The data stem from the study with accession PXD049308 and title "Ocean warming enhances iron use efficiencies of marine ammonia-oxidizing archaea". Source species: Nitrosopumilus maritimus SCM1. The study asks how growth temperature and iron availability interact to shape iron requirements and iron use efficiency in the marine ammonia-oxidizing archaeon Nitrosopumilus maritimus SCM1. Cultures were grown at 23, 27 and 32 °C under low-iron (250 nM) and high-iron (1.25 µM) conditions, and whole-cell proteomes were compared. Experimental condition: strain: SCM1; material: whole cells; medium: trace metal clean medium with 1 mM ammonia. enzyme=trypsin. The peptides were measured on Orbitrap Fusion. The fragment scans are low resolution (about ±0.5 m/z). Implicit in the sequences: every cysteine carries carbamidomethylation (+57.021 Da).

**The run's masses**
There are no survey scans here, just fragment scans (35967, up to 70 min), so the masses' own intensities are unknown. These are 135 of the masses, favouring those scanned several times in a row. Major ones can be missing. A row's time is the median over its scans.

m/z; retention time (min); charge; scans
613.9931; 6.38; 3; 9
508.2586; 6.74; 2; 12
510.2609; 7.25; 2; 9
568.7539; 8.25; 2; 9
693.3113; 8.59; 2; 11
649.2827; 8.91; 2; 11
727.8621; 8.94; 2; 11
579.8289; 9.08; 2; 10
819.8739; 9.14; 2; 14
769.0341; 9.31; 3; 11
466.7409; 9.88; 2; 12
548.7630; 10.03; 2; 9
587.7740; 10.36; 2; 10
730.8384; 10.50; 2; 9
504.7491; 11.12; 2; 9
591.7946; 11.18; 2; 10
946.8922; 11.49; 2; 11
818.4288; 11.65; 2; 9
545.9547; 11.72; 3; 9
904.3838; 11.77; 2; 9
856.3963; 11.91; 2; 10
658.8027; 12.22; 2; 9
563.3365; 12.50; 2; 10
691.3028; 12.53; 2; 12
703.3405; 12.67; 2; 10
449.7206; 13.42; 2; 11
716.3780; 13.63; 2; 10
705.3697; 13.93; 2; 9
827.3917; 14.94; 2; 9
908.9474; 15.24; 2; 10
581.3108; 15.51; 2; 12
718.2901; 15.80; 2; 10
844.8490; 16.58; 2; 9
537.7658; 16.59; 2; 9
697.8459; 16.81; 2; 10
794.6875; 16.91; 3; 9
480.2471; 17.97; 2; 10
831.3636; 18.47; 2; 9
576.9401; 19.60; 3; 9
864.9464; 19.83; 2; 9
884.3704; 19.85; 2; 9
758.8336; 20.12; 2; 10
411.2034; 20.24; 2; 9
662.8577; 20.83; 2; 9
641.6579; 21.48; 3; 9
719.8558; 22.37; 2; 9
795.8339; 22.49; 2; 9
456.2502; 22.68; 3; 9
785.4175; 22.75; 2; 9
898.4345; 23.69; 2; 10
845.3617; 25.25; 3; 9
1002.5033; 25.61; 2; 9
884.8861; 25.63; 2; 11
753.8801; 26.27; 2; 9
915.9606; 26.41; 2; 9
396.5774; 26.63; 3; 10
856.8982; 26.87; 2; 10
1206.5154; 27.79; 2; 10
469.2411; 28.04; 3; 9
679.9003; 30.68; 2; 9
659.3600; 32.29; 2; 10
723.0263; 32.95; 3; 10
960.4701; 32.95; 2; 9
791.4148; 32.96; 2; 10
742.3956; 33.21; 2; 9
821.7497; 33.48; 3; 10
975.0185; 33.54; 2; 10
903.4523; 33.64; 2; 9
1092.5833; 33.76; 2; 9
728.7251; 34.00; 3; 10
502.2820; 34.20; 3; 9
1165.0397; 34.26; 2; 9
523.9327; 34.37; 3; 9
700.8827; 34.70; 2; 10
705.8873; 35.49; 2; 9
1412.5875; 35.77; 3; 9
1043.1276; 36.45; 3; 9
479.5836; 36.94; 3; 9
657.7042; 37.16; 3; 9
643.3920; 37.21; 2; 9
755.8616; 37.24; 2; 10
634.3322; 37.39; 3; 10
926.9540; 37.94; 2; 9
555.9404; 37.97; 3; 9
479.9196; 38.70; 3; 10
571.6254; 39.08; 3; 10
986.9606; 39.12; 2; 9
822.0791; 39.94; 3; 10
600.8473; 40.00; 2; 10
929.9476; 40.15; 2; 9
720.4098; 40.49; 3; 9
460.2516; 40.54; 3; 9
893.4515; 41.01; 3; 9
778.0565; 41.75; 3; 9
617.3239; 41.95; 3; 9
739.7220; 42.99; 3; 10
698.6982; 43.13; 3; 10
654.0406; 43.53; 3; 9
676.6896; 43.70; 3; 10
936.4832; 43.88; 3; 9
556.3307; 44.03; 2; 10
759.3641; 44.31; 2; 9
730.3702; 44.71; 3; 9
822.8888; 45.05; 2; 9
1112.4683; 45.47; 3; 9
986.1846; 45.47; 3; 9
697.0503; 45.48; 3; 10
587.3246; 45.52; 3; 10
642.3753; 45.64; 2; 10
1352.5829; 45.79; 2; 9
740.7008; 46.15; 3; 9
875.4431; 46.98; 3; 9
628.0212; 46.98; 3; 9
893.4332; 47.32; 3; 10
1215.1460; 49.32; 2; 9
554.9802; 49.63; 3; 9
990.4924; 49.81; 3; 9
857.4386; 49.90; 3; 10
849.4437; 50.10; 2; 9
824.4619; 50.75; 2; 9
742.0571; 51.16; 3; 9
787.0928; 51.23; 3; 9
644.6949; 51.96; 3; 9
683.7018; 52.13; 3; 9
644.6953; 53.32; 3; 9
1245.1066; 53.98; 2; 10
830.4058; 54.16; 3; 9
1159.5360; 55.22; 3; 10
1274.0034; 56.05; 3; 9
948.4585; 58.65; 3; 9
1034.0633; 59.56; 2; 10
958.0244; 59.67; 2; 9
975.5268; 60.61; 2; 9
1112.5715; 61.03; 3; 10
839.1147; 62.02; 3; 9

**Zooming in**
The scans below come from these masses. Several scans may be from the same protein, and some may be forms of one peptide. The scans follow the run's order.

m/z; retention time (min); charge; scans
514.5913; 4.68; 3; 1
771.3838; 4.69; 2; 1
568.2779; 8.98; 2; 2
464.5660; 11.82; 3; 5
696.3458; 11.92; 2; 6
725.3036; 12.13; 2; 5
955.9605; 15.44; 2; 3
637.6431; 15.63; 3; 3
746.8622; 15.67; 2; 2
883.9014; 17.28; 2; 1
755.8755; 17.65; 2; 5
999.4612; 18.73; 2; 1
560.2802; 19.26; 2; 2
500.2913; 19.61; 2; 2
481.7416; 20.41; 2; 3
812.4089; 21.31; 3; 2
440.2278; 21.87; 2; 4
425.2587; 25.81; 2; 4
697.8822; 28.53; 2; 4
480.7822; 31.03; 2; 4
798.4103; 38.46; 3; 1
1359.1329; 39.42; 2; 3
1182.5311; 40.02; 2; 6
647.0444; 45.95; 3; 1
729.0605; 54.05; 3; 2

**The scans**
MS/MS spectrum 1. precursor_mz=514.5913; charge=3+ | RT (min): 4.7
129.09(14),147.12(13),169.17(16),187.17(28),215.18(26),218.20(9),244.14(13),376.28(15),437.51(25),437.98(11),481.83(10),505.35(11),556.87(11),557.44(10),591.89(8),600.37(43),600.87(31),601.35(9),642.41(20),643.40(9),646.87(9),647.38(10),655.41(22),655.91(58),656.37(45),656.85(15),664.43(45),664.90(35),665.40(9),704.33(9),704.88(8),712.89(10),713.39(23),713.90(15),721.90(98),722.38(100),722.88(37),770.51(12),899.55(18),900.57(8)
Assignments: 147.12 y_1, 218.20 y_2, 376.28 y_4, 505.35 y_5, 642.41 y_6, 770.51 y_7, 899.55 y_8, 556.87 y_10^2, 600.37 y_11^2, 664.43 y_12^2, 721.90 y_13^2, 481.83 y_13^3, 215.18 b_2, 129.09 y_1-18, 655.41 y_12-18^2, 712.89 y_13-18^2, 187.17 a_2
Best match: VDQSNVEKHESAAK
Probability correct: 0.99
Protein: 4Fe-4S ferredoxin iron-sulfur binding domain protein (Nmar_0238, A9A306)

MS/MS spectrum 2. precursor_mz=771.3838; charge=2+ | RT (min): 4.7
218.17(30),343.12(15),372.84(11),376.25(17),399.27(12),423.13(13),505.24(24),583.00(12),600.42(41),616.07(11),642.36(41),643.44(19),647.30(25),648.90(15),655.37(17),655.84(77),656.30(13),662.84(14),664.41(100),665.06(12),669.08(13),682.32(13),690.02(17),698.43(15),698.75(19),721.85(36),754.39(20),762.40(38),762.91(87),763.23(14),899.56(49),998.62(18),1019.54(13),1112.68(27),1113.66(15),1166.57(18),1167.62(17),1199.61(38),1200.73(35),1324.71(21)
The same neutral mass as scan 1, at another charge and at about the same time. The peaks in common include scan 1's y_2, y_4, y_5, y_6, y_8, y_11^2, y_12^2 and y_13^2.
Assignments: 218.17 y_2, 376.25 y_4, 505.24 y_5, 642.36 y_6, 899.56 y_8, 998.62 y_9, 1112.68 y_10, 1199.61 y_11, 600.42 y_11^2, 664.41 y_12^2, 721.85 y_13^2, 343.12 b_3, 1166.57 b_10, 1324.71 b_12, 662.84 b_12^2, 698.43 b_13^2, 655.37 y_12-18^2, 754.39 b_7-18, 1019.54 b_9-18, 762.40 prec-18^2, 1113.66 y_10 iso1, 1167.62 b_10 iso1, 1200.73 y_11 iso1
Best match: VDQSNVEKHESAAK
Probability correct: 0.99
Protein: 4Fe-4S ferredoxin iron-sulfur binding domain protein (Nmar_0238, A9A306)

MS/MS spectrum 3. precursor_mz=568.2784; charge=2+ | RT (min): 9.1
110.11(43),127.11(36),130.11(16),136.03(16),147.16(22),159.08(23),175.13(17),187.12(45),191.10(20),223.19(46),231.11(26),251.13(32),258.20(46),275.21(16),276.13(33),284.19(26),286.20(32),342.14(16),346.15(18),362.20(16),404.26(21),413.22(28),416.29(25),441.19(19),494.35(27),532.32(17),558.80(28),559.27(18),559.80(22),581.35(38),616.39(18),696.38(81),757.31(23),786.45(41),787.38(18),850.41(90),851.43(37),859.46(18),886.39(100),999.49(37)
Assignments: 147.16 y_1, 416.29 y_4, 616.39 y_6, 850.41 y_8, 286.20 b_2, 130.11 y_1-17, 258.20 a_2, 559.27 prec-18^2, 159.08 imm. W, 851.43 y_8 iso1
Best match: VWSM(ox)EAPTAK
Probability correct: 0.90
Protein: 4Fe-4S ferredoxin iron-sulfur binding domain protein (Nmar_0443, A9A5E0)

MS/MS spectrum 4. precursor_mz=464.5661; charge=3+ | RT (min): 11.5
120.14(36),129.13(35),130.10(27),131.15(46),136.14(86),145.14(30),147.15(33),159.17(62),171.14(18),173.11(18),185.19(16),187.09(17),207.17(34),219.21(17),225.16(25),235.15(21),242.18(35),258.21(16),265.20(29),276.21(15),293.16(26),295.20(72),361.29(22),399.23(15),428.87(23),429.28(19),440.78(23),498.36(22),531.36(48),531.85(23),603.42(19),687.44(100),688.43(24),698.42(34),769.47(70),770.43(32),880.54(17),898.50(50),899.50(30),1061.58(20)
Assignments: 147.15 y_1, 361.29 y_3, 498.36 y_4, 698.42 y_6, 769.47 y_7, 898.50 y_8, 1061.58 y_9, 531.36 y_9^2, 159.17 b_2, 129.13 y_1-18, 131.15 a_2, 242.18 y_2-18 or b_3-18, 136.14 imm. Y, 770.43 y_7 iso1, 899.50 y_8 iso1
Best match: ASTAYEAAEHTIK
Probability correct: 0.98
Protein: 4Fe-4S ferredoxin iron-sulfur binding domain protein (Nmar_0443, A9A5E0)

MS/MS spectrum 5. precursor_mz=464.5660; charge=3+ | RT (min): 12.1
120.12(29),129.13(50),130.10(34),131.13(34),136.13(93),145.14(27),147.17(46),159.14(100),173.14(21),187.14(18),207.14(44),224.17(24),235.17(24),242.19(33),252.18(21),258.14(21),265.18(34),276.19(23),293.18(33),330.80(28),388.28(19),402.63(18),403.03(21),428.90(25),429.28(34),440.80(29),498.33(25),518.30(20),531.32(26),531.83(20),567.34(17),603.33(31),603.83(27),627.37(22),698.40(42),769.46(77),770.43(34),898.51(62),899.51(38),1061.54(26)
Same precursor as scan 4. Recurring here: that scan's b_2, y_1, y_4, y_6, y_7, y_8, y_9 and y_9^2.
Assignments: 147.17 y_1, 498.33 y_4, 627.37 y_5, 698.40 y_6, 769.46 y_7, 898.51 y_8, 1061.54 y_9, 531.32 y_9^2, 159.14 b_2, 129.13 y_1-18, 440.80 y_8-18^2, 131.13 a_2, 242.19 y_2-18 or b_3-18, 136.13 imm. Y, 770.43 y_7 iso1, 899.51 y_8 iso1
Best match: ASTAYEAAEHTIK
Probability correct: 0.99
Protein: 4Fe-4S ferredoxin iron-sulfur binding domain protein (Nmar_0443, A9A5E0)

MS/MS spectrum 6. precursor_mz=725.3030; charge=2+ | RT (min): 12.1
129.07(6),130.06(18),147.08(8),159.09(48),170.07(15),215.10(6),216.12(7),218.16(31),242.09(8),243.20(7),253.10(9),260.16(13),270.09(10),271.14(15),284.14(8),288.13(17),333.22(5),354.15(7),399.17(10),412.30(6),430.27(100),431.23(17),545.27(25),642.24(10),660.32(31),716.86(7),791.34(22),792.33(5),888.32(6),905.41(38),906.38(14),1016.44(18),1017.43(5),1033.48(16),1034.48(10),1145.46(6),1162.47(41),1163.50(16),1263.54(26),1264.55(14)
Assignments: 147.08 y_1, 218.16 y_2, 333.22 y_3, 430.27 y_4, 660.32 y_6, 791.34 y_7, 905.41 y_8, 1033.48 y_9, 1162.47 y_10, 1263.54 y_11, 288.13 b_2, 129.07 y_1-18, 130.06 y_1-17, 412.30 y_4-18, 1016.44 y_9-17, 1145.46 y_10-17, 270.09 b_2-18, 271.14 b_2-17, 399.17 b_3-18, 642.24 b_5-17, 260.16 a_2, 545.27 b_4 or y_5, 431.23 y_4 iso1, 792.33 y_7 iso1, 906.38 y_8 iso1, 1017.43 y_9-17 iso1, 1034.48 y_9 iso1, 1163.50 y_10 iso1, 1264.55 y_11 iso1
Best match: WTEQNMDDPDAK
Probability correct: 0.99
Protein: 4Fe-4S ferredoxin iron-sulfur binding domain protein (Nmar_0443, A9A5E0)

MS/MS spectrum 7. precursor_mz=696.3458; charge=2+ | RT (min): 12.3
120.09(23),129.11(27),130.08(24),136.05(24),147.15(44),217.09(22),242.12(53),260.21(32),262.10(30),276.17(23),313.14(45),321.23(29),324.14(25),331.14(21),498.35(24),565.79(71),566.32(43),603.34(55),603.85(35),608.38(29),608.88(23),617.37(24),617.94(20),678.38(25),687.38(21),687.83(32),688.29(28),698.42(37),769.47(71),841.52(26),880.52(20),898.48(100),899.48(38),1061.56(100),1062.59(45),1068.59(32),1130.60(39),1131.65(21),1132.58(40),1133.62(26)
The same neutral mass as scan 4, in a different charge state. The peaks in common include that scan's y_1, y_4, y_6, y_7, y_8 and y_9.
Assignments: 147.15 y_1, 260.21 y_2, 498.35 y_4, 698.42 y_6, 769.47 y_7, 898.48 y_8, 1061.56 y_9, 1132.58 y_10, 617.37 y_11^2, 331.14 b_4, 129.11 y_1-18, 880.52 y_8-18, 608.38 y_11-18^2, 242.12 b_3-18, 313.14 b_4-18, 687.83 prec-18^2, 136.05 imm. Y, 899.48 y_8 iso1, 1062.59 y_9 iso1, 1133.62 y_10 iso1
Best match: ASTAYEAAEHTIK
Probability correct: 0.99
Protein: 4Fe-4S ferredoxin iron-sulfur binding domain protein (Nmar_0443, A9A5E0)

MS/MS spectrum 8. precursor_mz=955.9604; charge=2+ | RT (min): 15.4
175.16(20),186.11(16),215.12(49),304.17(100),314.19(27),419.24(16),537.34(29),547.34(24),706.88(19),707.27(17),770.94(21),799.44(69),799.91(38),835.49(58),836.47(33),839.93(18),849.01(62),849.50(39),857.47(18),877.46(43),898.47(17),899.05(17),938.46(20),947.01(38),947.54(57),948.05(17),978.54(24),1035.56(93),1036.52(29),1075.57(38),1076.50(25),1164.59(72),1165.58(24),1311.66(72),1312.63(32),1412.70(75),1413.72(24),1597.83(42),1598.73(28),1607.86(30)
Assignments: 175.16 y_1, 304.17 y_2, 419.24 y_3, 547.34 y_4, 877.46 y_8, 978.54 y_9, 1035.56 y_10, 1164.59 y_11, 1311.66 y_12, 1412.70 y_13, 706.88 y_13^2, 770.94 y_14^2, 1597.83 y_15, 799.44 y_15^2, 849.01 y_16^2, 898.47 y_17^2, 215.12 b_2, 314.19 b_3, 1607.86 b_16, 839.93 y_16-18^2, 947.01 prec-18^2, 1036.52 y_10 iso1, 1165.58 y_11 iso1, 1312.63 y_12 iso1, 1413.72 y_13 iso1, 1598.73 y_15 iso1
Best match: DVVGQTFEGTGSSVKDER
Probability correct: 0.99
Protein: 4Fe-4S ferredoxin iron-sulfur binding domain protein (Nmar_0238, A9A306)

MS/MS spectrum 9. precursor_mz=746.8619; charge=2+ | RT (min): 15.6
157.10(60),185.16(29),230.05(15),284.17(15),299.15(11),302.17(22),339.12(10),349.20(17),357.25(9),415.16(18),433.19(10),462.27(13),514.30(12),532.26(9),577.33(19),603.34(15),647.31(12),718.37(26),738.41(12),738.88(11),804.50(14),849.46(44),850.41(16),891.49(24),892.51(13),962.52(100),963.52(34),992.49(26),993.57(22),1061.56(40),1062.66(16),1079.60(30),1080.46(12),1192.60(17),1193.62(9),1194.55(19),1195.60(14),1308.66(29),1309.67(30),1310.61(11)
Assignments: 349.20 y_3, 462.27 y_4, 577.33 y_5, 804.50 y_7, 891.49 y_8, 992.49 y_9, 1079.60 y_10, 1194.55 y_11, 1308.66 y_12, 185.16 b_2, 299.15 b_3, 1061.56 y_10-18, 157.10 a_2, 892.51 y_8 iso1, 1062.66 y_10-18 iso1, 1080.46 y_10 iso1, 1195.60 y_11 iso1, 1309.67 y_12 iso1
Best match: AINDSTSNLDLSDK
Probability correct: 0.99
Protein: Nickel pincer cofactor biosynthesis protein LarC (Nmar_0339, A9A451)

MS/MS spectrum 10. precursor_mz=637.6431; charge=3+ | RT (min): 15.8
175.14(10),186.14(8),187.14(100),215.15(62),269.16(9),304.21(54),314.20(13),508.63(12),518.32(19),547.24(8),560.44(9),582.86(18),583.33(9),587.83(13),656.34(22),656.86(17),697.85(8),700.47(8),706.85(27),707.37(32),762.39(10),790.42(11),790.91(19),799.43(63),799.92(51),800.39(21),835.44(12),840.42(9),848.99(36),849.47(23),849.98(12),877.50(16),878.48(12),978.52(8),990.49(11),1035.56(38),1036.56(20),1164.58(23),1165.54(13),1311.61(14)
The same neutral mass as scan 8, at another charge and at about the same time. Recurring here: scan 8's y_8, y_9, y_10, y_11, y_12, y_13^2, y_15^2 and y_16^2.
Assignments: 175.14 y_1, 304.21 y_2, 547.24 y_4, 877.50 y_8, 978.52 y_9, 1035.56 y_10, 1164.58 y_11, 582.86 y_11^2, 1311.61 y_12, 656.34 y_12^2, 706.85 y_13^2, 799.43 y_15^2, 848.99 y_16^2, 215.15 b_2, 314.20 b_3, 186.14 b_4^2, 697.85 y_13-18^2, 790.42 y_15-18^2, 187.14 a_2, 878.48 y_8 iso1, 1036.56 y_10 iso1, 1165.54 y_11 iso1
Best match: DVVGQTFEGTGSSVKDER
Probability correct: 0.99
Protein: 4Fe-4S ferredoxin iron-sulfur binding domain protein (Nmar_0238, A9A306)

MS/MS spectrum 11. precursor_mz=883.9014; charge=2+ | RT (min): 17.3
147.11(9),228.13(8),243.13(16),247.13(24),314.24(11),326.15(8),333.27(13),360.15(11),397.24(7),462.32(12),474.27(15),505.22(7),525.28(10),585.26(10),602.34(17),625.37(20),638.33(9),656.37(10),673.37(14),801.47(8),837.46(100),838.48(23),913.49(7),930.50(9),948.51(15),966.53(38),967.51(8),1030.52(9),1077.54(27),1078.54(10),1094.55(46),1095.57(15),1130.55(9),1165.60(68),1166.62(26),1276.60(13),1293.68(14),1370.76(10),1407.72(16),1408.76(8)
Assignments: 147.11 y_1, 333.27 y_3, 462.32 y_4, 625.37 y_5, 837.46 y_7, 966.53 y_8, 1094.55 y_9, 1165.60 y_10, 1293.68 y_11, 1407.72 y_12, 247.13 b_2, 360.15 b_3, 474.27 b_4, 602.34 b_5, 673.37 b_6, 801.47 b_7, 930.50 b_8, 228.13 y_2-18, 948.51 y_8-18, 1077.54 y_9-17, 1276.60 y_11-17, 638.33 y_11-18^2, 585.26 b_5-17, 656.37 b_6-17, 913.49 b_8-17, 838.48 y_7 iso1, 967.51 y_8 iso1, 1078.54 y_9-17 iso1, 1095.57 y_9 iso1, 1166.62 y_10 iso1, 1408.76 y_12 iso1
Best match: MDINQAQEPDYESVK
Probability correct: 0.99
Protein: BFN domain-containing protein (Nmar_0765, A9A5F0)

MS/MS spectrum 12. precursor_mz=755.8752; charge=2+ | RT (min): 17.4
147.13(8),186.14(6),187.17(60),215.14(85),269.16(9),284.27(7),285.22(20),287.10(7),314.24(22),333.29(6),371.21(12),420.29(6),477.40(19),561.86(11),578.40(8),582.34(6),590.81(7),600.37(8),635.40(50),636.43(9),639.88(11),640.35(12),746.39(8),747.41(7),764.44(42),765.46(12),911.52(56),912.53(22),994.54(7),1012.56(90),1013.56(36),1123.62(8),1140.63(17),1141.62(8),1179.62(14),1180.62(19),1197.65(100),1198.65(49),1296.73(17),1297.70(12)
Relative to scan 8, this peptide measures about 400.17 Da lighter. The peaks in common include that scan's b_2 and b_3. Shifted by that mass: scan 8's y_4 to 147.13 (y_1 here), y_8 to 477.40 (y_5 here), y_9 to 578.40 (y_6 here), y_10 to 635.40 (y_7 here), y_11 to 764.44 (y_8 here).
Assignments: 147.13 y_1, 333.29 y_3, 420.29 y_4, 477.40 y_5, 578.40 y_6, 635.40 y_7, 764.44 y_8, 911.52 y_9, 1012.56 y_10, 1140.63 y_11, 1197.65 y_12, 1296.73 y_13, 215.14 b_2, 314.24 b_3, 371.21 b_4, 600.37 b_6, 746.39 y_8-18, 994.54 y_10-18, 1123.62 y_11-17, 561.86 y_11-18^2, 1179.62 y_12-18, 1180.62 y_12-17, 639.88 y_13-18^2, 582.34 b_6-18, 187.17 a_2, 636.43 y_7 iso1, 765.46 y_8 iso1, 912.53 y_9 iso1, 1013.56 y_10 iso1, 1141.62 y_11 iso1, 1198.65 y_12 iso1, 1297.70 y_13 iso1
Best match: DVVGQTFEGTGSSVK
Probability correct: 0.99
Protein: 4Fe-4S ferredoxin iron-sulfur binding domain protein (Nmar_0238, A9A306)

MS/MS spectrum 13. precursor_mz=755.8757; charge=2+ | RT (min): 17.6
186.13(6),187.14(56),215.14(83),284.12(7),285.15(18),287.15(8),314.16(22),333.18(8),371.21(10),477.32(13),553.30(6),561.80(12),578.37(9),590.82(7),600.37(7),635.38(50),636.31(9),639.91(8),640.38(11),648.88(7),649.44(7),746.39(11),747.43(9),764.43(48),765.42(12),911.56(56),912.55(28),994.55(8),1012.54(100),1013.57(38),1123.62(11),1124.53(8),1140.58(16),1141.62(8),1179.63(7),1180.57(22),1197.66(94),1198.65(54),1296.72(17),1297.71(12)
Same precursor as scan 12 and at about the same time. The peaks in common include scan 12's y_6, y_7, y_8, y_9, y_10, y_11, y_12 and y_13.
Assignments: 333.18 y_3, 477.32 y_5, 578.37 y_6, 635.38 y_7, 764.43 y_8, 911.56 y_9, 1012.54 y_10, 1140.58 y_11, 1197.66 y_12, 1296.72 y_13, 648.88 y_13^2, 215.14 b_2, 314.16 b_3, 371.21 b_4, 600.37 b_6, 746.39 y_8-18, 994.55 y_10-18, 1123.62 y_11-17, 561.80 y_11-18^2, 1179.63 y_12-18, 1180.57 y_12-17, 639.91 y_13-18^2, 187.14 a_2, 636.31 y_7 iso1, 765.42 y_8 iso1, 912.55 y_9 iso1, 1013.57 y_10 iso1, 1124.53 y_11-17 iso1, 1141.62 y_11 iso1, 1198.65 y_12 iso1, 1297.71 y_13 iso1
Best match: DVVGQTFEGTGSSVK
Probability correct: 0.99
Protein: 4Fe-4S ferredoxin iron-sulfur binding domain protein (Nmar_0238, A9A306)

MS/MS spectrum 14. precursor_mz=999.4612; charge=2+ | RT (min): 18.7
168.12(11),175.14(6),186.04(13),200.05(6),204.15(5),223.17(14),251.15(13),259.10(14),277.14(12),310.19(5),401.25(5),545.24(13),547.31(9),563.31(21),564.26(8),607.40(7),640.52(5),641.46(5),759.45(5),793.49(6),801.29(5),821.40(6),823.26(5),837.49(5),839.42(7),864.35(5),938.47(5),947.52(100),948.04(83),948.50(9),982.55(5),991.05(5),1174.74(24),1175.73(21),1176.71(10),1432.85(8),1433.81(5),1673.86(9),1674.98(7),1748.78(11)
Assignments: 607.40 y_5, 251.15 b_2, 223.17 a_2
Best match: HISSFGDDTSGESAPSIYK
Probability correct: 0.60
Alternatives: none of these (0.40)
Protein: BFN domain-containing protein (Nmar_0765, A9A5F0), if the peptide is right

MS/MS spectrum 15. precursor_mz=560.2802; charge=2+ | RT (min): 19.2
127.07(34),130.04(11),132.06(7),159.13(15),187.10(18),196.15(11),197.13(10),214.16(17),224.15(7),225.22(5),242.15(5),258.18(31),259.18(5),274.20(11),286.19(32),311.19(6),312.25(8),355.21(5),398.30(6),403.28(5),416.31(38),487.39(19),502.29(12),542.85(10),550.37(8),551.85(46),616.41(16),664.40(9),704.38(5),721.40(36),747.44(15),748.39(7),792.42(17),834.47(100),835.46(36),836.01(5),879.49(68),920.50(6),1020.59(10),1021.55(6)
Relative to scan 3, the neutral mass is about 16.00 Da lighter. Recurring here: that scan's b_2, y_4 and y_6. Moved by the same mass: that scan's y_8 to 834.47.
Assignments: 416.31 y_4, 487.39 y_5, 616.41 y_6, 747.44 y_7, 834.47 y_8, 1020.59 y_9, 286.19 b_2, 704.38 b_6, 398.30 y_4-18, 355.21 b_3-18, 258.18 a_2, 159.13 imm. W, 748.39 y_7 iso1, 835.46 y_8 iso1, 1021.55 y_9 iso1
Best match: VWSMEAPTAK
Probability correct: 0.99
Protein: 4Fe-4S ferredoxin iron-sulfur binding domain protein (Nmar_0443, A9A5E0)

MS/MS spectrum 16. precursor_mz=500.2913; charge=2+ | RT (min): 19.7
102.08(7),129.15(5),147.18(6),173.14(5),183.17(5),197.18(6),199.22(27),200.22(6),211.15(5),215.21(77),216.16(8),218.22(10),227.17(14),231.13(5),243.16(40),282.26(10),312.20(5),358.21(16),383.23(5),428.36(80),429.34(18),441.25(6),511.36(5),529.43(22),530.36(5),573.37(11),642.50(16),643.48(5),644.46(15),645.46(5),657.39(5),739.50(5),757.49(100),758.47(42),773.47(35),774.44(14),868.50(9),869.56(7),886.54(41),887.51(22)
Assignments: 147.18 y_1, 218.22 y_2, 428.36 y_4, 529.43 y_5, 642.50 y_6, 757.49 y_7, 886.54 y_8, 243.16 b_2, 358.21 b_3, 129.15 y_1-18, 511.36 y_5-18, 739.50 y_7-18, 868.50 y_8-18, 215.21 a_2, 429.34 y_4 iso1, 530.36 y_5 iso1, 643.48 y_6 iso1, 758.47 y_7 iso1, 887.51 y_8 iso1
Best match: LEDLTPLAK
Probability correct: 0.99
Protein: 4Fe-4S ferredoxin iron-sulfur binding domain protein (Nmar_0443, A9A5E0)

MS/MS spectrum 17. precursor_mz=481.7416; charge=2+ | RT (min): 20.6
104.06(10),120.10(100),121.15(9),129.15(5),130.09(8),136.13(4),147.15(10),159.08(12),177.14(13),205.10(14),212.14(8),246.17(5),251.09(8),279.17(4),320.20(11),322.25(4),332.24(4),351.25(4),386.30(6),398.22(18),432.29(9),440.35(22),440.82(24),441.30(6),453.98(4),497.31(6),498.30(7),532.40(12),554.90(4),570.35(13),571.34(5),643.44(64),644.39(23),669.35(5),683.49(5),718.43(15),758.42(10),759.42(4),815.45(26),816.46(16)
Assignments: 147.15 y_1, 246.17 y_2, 432.29 y_3, 643.44 y_5, 322.25 y_5^2, 758.42 y_6, 815.45 y_7, 205.10 b_2, 320.20 b_3, 129.15 y_1-18, 130.09 y_1-17, 177.14 a_2, 159.08 imm. W, 644.39 y_5 iso1, 759.42 y_6 iso1
Best match: FGDPNWVK
Probability correct: 0.99
Protein: 4Fe-4S ferredoxin iron-sulfur binding domain protein (Nmar_0443, A9A5E0)

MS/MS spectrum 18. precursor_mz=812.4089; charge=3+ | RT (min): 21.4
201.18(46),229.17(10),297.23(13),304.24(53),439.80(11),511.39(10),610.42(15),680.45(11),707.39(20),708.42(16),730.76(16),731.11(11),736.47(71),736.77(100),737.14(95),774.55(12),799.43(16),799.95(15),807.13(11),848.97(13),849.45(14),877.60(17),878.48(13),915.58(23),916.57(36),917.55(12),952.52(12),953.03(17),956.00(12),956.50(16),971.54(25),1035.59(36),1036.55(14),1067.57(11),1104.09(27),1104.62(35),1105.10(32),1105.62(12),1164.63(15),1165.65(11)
Compared with scan 10, this peptide measures about 524.30 Da heavier. Shared peaks include scan 10's y_2, y_8, y_10, y_11 and y_16^2.
Assignments: 304.24 y_2, 877.60 y_8, 1035.59 y_10, 1164.63 y_11, 848.97 y_16^2, 956.00 y_18^2, 680.45 y_19^3, 1104.09 y_21^2, 736.77 y_21^3, 229.17 b_2, 201.18 a_2, 799.43 y_15^2 or b_16-18^2, 1036.55 y_10 iso1, 1165.65 y_11 iso1
Best match: DIPAKDVVGQTFEGTGSSVKDER
Probability correct: 0.90
Protein: 4Fe-4S ferredoxin iron-sulfur binding domain protein (Nmar_0238, A9A306)

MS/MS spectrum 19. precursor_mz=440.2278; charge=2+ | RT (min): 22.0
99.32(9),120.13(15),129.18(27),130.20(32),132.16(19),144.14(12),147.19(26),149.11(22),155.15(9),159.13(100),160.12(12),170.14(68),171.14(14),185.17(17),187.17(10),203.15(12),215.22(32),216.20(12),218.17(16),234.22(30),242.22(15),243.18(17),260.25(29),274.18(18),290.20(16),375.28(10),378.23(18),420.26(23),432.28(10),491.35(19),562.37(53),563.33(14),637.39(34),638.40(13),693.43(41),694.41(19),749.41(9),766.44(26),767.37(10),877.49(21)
Assignments: 147.19 y_1, 260.25 y_2, 375.28 y_3, 637.39 y_5, 766.44 y_6, 243.18 b_2, 129.18 y_1-18, 242.22 y_2-18, 749.41 y_6-17, 215.22 a_2, 120.13 imm. F, 638.40 y_5 iso1, 767.37 y_6 iso1
Best match: IEFDDLK
Probability correct: 0.99
Protein: Nickel pincer cofactor biosynthesis protein LarC (Nmar_0339, A9A451)

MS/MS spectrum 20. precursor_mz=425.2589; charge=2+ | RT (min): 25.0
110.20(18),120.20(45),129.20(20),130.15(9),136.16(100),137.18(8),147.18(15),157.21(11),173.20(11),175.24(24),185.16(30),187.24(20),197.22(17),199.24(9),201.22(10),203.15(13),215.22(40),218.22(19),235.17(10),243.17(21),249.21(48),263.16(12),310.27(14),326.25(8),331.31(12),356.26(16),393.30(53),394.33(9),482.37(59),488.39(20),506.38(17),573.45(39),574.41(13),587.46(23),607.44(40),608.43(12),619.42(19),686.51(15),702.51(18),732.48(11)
Assignments: 147.18 y_1, 218.22 y_2, 331.31 y_3, 573.45 y_5, 686.51 y_6, 129.20 y_1-18, 201.22 y_2-17, 249.21 a_2, 574.41 y_5 iso1
Best match: YLLEIAK
Probability correct: 0.99
Protein: glucosamine-phosphate N-acetyltransferase (Nmar_0540, A9A223)

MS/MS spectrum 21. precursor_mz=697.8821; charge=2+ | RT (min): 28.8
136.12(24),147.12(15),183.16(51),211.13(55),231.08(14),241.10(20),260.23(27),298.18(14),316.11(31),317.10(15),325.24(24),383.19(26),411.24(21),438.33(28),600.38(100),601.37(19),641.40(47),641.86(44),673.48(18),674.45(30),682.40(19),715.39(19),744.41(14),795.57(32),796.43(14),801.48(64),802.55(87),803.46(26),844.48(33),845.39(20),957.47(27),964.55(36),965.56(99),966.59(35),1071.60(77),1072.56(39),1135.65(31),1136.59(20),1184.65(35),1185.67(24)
Assignments: 147.12 y_1, 260.23 y_2, 600.38 y_5, 715.39 y_6, 844.48 y_7, 957.47 y_8, 1071.60 y_9, 1184.65 y_10, 641.40 y_11^2, 211.13 b_2, 438.33 b_4, 795.57 b_7, 1135.65 b_10, 183.16 a_2, 601.37 y_5 iso1, 796.43 b_7 iso1, 845.39 y_7 iso1, 1072.56 y_9 iso1, 1136.59 b_10 iso1, 1185.67 y_10 iso1
Best match: LPINLEDPNEIK
Probability correct: 0.99
Protein: 4Fe-4S ferredoxin iron-sulfur binding domain protein (Nmar_0443, A9A5E0)

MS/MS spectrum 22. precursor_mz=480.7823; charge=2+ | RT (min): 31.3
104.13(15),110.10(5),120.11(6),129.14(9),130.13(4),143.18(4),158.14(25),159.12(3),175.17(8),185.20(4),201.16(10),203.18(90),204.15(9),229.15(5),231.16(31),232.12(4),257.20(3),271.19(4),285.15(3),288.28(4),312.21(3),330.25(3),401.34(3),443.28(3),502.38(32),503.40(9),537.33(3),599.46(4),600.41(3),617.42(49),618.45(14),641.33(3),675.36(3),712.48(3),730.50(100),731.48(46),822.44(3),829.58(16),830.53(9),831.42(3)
Assignments: 175.17 y_1, 288.28 y_2, 401.34 y_3, 502.38 y_4, 617.42 y_5, 730.50 y_6, 829.58 y_7, 231.16 b_2, 158.14 y_1-17, 271.19 y_2-17, 599.46 y_5-18, 712.48 y_6-18, 203.18 a_2, 503.40 y_4 iso1, 618.45 y_5 iso1, 731.48 y_6 iso1, 830.53 y_7 iso1
Best match: MVIDTILR
Probability correct: 0.99
Protein: 4Fe-4S ferredoxin iron-sulfur binding domain protein (Nmar_0443, A9A5E0)

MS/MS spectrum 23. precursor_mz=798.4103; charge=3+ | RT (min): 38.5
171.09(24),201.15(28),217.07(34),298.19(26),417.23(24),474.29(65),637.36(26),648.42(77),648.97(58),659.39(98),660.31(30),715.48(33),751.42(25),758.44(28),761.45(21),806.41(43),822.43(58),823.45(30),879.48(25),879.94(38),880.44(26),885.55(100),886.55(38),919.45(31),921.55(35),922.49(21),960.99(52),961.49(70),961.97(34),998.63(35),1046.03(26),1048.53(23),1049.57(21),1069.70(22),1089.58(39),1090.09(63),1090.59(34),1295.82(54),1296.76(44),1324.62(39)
Assignments: no ion series assigned
Best match: unassigned

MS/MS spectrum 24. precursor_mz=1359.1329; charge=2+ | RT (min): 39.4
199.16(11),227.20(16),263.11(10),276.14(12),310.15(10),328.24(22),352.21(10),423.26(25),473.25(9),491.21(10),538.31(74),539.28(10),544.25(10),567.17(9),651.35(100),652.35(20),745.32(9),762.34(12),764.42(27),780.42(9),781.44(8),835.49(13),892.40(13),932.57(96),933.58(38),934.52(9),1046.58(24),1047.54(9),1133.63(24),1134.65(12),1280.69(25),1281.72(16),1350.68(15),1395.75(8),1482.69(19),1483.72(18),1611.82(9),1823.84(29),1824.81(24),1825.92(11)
Assignments: 276.14 y_2, 423.26 y_3, 538.31 y_4, 651.35 y_5, 764.42 y_6, 835.49 y_7, 932.57 y_8, 1046.58 y_9, 1133.63 y_10, 1280.69 y_11, 1395.75 y_12, 1482.69 y_13, 1611.82 y_14, 1823.84 y_16, 227.20 b_2, 328.24 b_3, 491.21 b_4, 780.42 b_7, 310.15 b_3-18, 473.25 b_4-18, 762.34 b_7-18, 199.16 a_2, 539.28 y_4 iso1, 652.35 y_5 iso1, 933.58 y_8 iso1, 1047.54 y_9 iso1, 1134.65 y_10 iso1, 1281.72 y_11 iso1, 1483.72 y_13 iso1, 1824.81 y_16 iso1
Best match: IITYSSDNPDESDFSNPAIIDFEK
Probability correct: 0.99
Protein: precorrin-2 dehydrogenase (Nmar_0511, A9A1Z4)

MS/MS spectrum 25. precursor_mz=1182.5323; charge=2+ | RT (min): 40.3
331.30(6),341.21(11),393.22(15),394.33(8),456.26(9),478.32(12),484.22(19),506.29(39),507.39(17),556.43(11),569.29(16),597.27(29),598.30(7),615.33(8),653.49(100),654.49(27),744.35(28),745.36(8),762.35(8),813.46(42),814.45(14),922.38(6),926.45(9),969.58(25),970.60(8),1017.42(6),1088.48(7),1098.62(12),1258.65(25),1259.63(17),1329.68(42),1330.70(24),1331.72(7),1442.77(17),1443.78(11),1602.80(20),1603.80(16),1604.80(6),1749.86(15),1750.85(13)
Assignments: 331.30 y_3, 556.43 y_5, 653.49 y_6, 813.46 y_7, 969.58 y_9, 1098.62 y_10, 1258.65 y_11, 1329.68 y_12, 1442.77 y_13, 1602.80 y_14, 1749.86 y_15, 615.33 b_5, 762.35 b_6, 922.38 b_7, 484.22 b_4-18, 597.27 b_5-18, 744.35 b_6-18, 1017.42 b_8-18, 1088.48 b_9-18, 654.49 y_6 iso1, 814.45 y_7 iso1, 970.60 y_9 iso1, 1259.63 y_11 iso1, 1330.70 y_12 iso1, 1443.78 y_13 iso1, 1603.80 y_14 iso1, 1750.85 y_15 iso1
Best match: EPDCIFCLACEGVCPPQAIK
Probability correct: 0.99
Protein: 4Fe-4S ferredoxin iron-sulfur binding domain protein (Nmar_0443, A9A5E0)

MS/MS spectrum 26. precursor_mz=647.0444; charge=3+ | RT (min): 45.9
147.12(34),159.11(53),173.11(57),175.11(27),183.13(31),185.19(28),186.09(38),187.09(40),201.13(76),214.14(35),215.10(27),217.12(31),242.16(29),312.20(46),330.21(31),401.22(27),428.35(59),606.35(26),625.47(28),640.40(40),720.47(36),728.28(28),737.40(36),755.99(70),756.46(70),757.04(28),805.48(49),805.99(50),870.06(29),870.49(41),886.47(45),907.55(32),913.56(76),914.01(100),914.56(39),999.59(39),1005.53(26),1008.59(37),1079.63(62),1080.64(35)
Against scan 16, this peptide measures about 939.54 Da heavier. The peaks in common include that scan's y_1, y_4 and y_8.
Assignments: 147.12 y_1, 428.35 y_4, 886.47 y_8, 999.59 y_9, 720.47 y_13^2, 755.99 y_14^2, 870.49 y_16^2, 914.01 y_17^2, 201.13 b_2, 330.21 b_3, 625.47 y_6-17, 183.13 b_2-18, 312.20 b_3-18, 173.11 a_2, 401.22 a_4
Best match: ISEVAAIQKLEDLTPLAK
Probability correct: 0.99
Protein: 4Fe-4S ferredoxin iron-sulfur binding domain protein (Nmar_0443, A9A5E0)

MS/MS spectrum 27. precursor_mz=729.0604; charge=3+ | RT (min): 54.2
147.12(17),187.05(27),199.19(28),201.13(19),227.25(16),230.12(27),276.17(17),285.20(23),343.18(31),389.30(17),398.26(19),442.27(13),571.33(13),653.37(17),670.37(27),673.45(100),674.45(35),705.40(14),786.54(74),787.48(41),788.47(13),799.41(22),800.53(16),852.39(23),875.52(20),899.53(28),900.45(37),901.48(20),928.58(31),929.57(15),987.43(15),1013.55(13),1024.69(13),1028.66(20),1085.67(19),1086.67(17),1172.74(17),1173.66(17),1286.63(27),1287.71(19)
Assignments: 147.12 y_1, 276.17 y_2, 389.30 y_3, 673.45 y_6, 786.54 y_7, 899.53 y_8, 1028.66 y_9, 1085.67 y_10, 1172.74 y_11, 227.25 b_2, 571.33 b_5, 670.37 b_6, 900.45 b_8, 1013.55 b_9, 1286.63 b_12, 653.37 b_6-17, 199.19 a_2, 674.45 y_6 iso1, 787.48 y_7 iso1, 901.48 b_8 iso1, 1287.71 b_12 iso1
Best match: ILETNVDDISGEILGNLIEK
Probability correct: 0.99
Protein: Nickel pincer cofactor biosynthesis protein LarC (Nmar_0339, A9A451)

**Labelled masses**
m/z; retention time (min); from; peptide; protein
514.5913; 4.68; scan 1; VDQSNVEKHESAAK; 4Fe-4S ferredoxin iron-sulfur binding domain protein (A9A306)
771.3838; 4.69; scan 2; VDQSNVEKHESAAK; 4Fe-4S ferredoxin iron-sulfur binding domain protein (A9A306)
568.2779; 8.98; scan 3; VWSM(ox)EAPTAK; 4Fe-4S ferredoxin iron-sulfur binding domain protein (A9A5E0)
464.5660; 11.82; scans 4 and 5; ASTAYEAAEHTIK; 4Fe-4S ferredoxin iron-sulfur binding domain protein (A9A5E0)
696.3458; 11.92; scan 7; ASTAYEAAEHTIK; 4Fe-4S ferredoxin iron-sulfur binding domain protein (A9A5E0)
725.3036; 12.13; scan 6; WTEQNMDDPDAK; 4Fe-4S ferredoxin iron-sulfur binding domain protein (A9A5E0)
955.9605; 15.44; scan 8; DVVGQTFEGTGSSVKDER; 4Fe-4S ferredoxin iron-sulfur binding domain protein (A9A306)
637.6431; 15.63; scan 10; DVVGQTFEGTGSSVKDER; 4Fe-4S ferredoxin iron-sulfur binding domain protein (A9A306)
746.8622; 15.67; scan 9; AINDSTSNLDLSDK; Nickel pincer cofactor biosynthesis protein LarC (A9A451)
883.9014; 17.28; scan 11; MDINQAQEPDYESVK; BFN domain-containing protein (A9A5F0)
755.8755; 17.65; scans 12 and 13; DVVGQTFEGTGSSVK; 4Fe-4S ferredoxin iron-sulfur binding domain protein (A9A306)
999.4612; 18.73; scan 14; HISSFGDDTSGESAPSIYK (uncertain); BFN domain-containing protein (A9A5F0), if the peptide is right
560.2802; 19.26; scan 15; VWSMEAPTAK; 4Fe-4S ferredoxin iron-sulfur binding domain protein (A9A5E0)
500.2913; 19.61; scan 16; LEDLTPLAK; 4Fe-4S ferredoxin iron-sulfur binding domain protein (A9A5E0)
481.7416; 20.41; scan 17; FGDPNWVK; 4Fe-4S ferredoxin iron-sulfur binding domain protein (A9A5E0)
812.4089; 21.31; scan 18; DIPAKDVVGQTFEGTGSSVKDER; 4Fe-4S ferredoxin iron-sulfur binding domain protein (A9A306)
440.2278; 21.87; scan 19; IEFDDLK; Nickel pincer cofactor biosynthesis protein LarC (A9A451)
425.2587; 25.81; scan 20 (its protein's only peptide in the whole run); YLLEIAK; glucosamine-phosphate N-acetyltransferase (A9A223) (rests on one peptide)
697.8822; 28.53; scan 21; LPINLEDPNEIK; 4Fe-4S ferredoxin iron-sulfur binding domain protein (A9A5E0)
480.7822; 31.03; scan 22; MVIDTILR; 4Fe-4S ferredoxin iron-sulfur binding domain protein (A9A5E0)
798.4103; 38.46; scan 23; unknown; -
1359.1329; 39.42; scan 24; IITYSSDNPDESDFSNPAIIDFEK; precorrin-2 dehydrogenase (A9A1Z4)
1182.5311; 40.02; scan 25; EPDCIFCLACEGVCPPQAIK; 4Fe-4S ferredoxin iron-sulfur binding domain protein (A9A5E0)
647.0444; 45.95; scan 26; ISEVAAIQKLEDLTPLAK; 4Fe-4S ferredoxin iron-sulfur binding domain protein (A9A5E0)
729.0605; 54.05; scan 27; ILETNVDDISGEILGNLIEK; Nickel pincer cofactor biosynthesis protein LarC (A9A451)

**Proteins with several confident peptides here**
- Scans 1, 2, 8, 10, 12, 13 and 18: 4 peptides of 4Fe-4S ferredoxin iron-sulfur binding domain protein (Nmar_0238, A9A306). These scans cover residues 94-116 and 148-161 of its 163 residues.
- Scans 3, 4, 5, 6, 7, 15, 16, 17, 21, 22, 25 and 26: 9 peptides of 4Fe-4S ferredoxin iron-sulfur binding domain protein (Nmar_0443, A9A5E0). These scans cover residues 9-18, 34-45, 70-81, 112-119, 131-138, 156-173, 218-230 and 291-310 of its 315 residues.
- Scans 9, 19 and 27: 3 peptides of Nickel pincer cofactor biosynthesis protein LarC (Nmar_0339, A9A451). These scans cover residues 84-97, 262-281 and 374-380 of its 406 residues.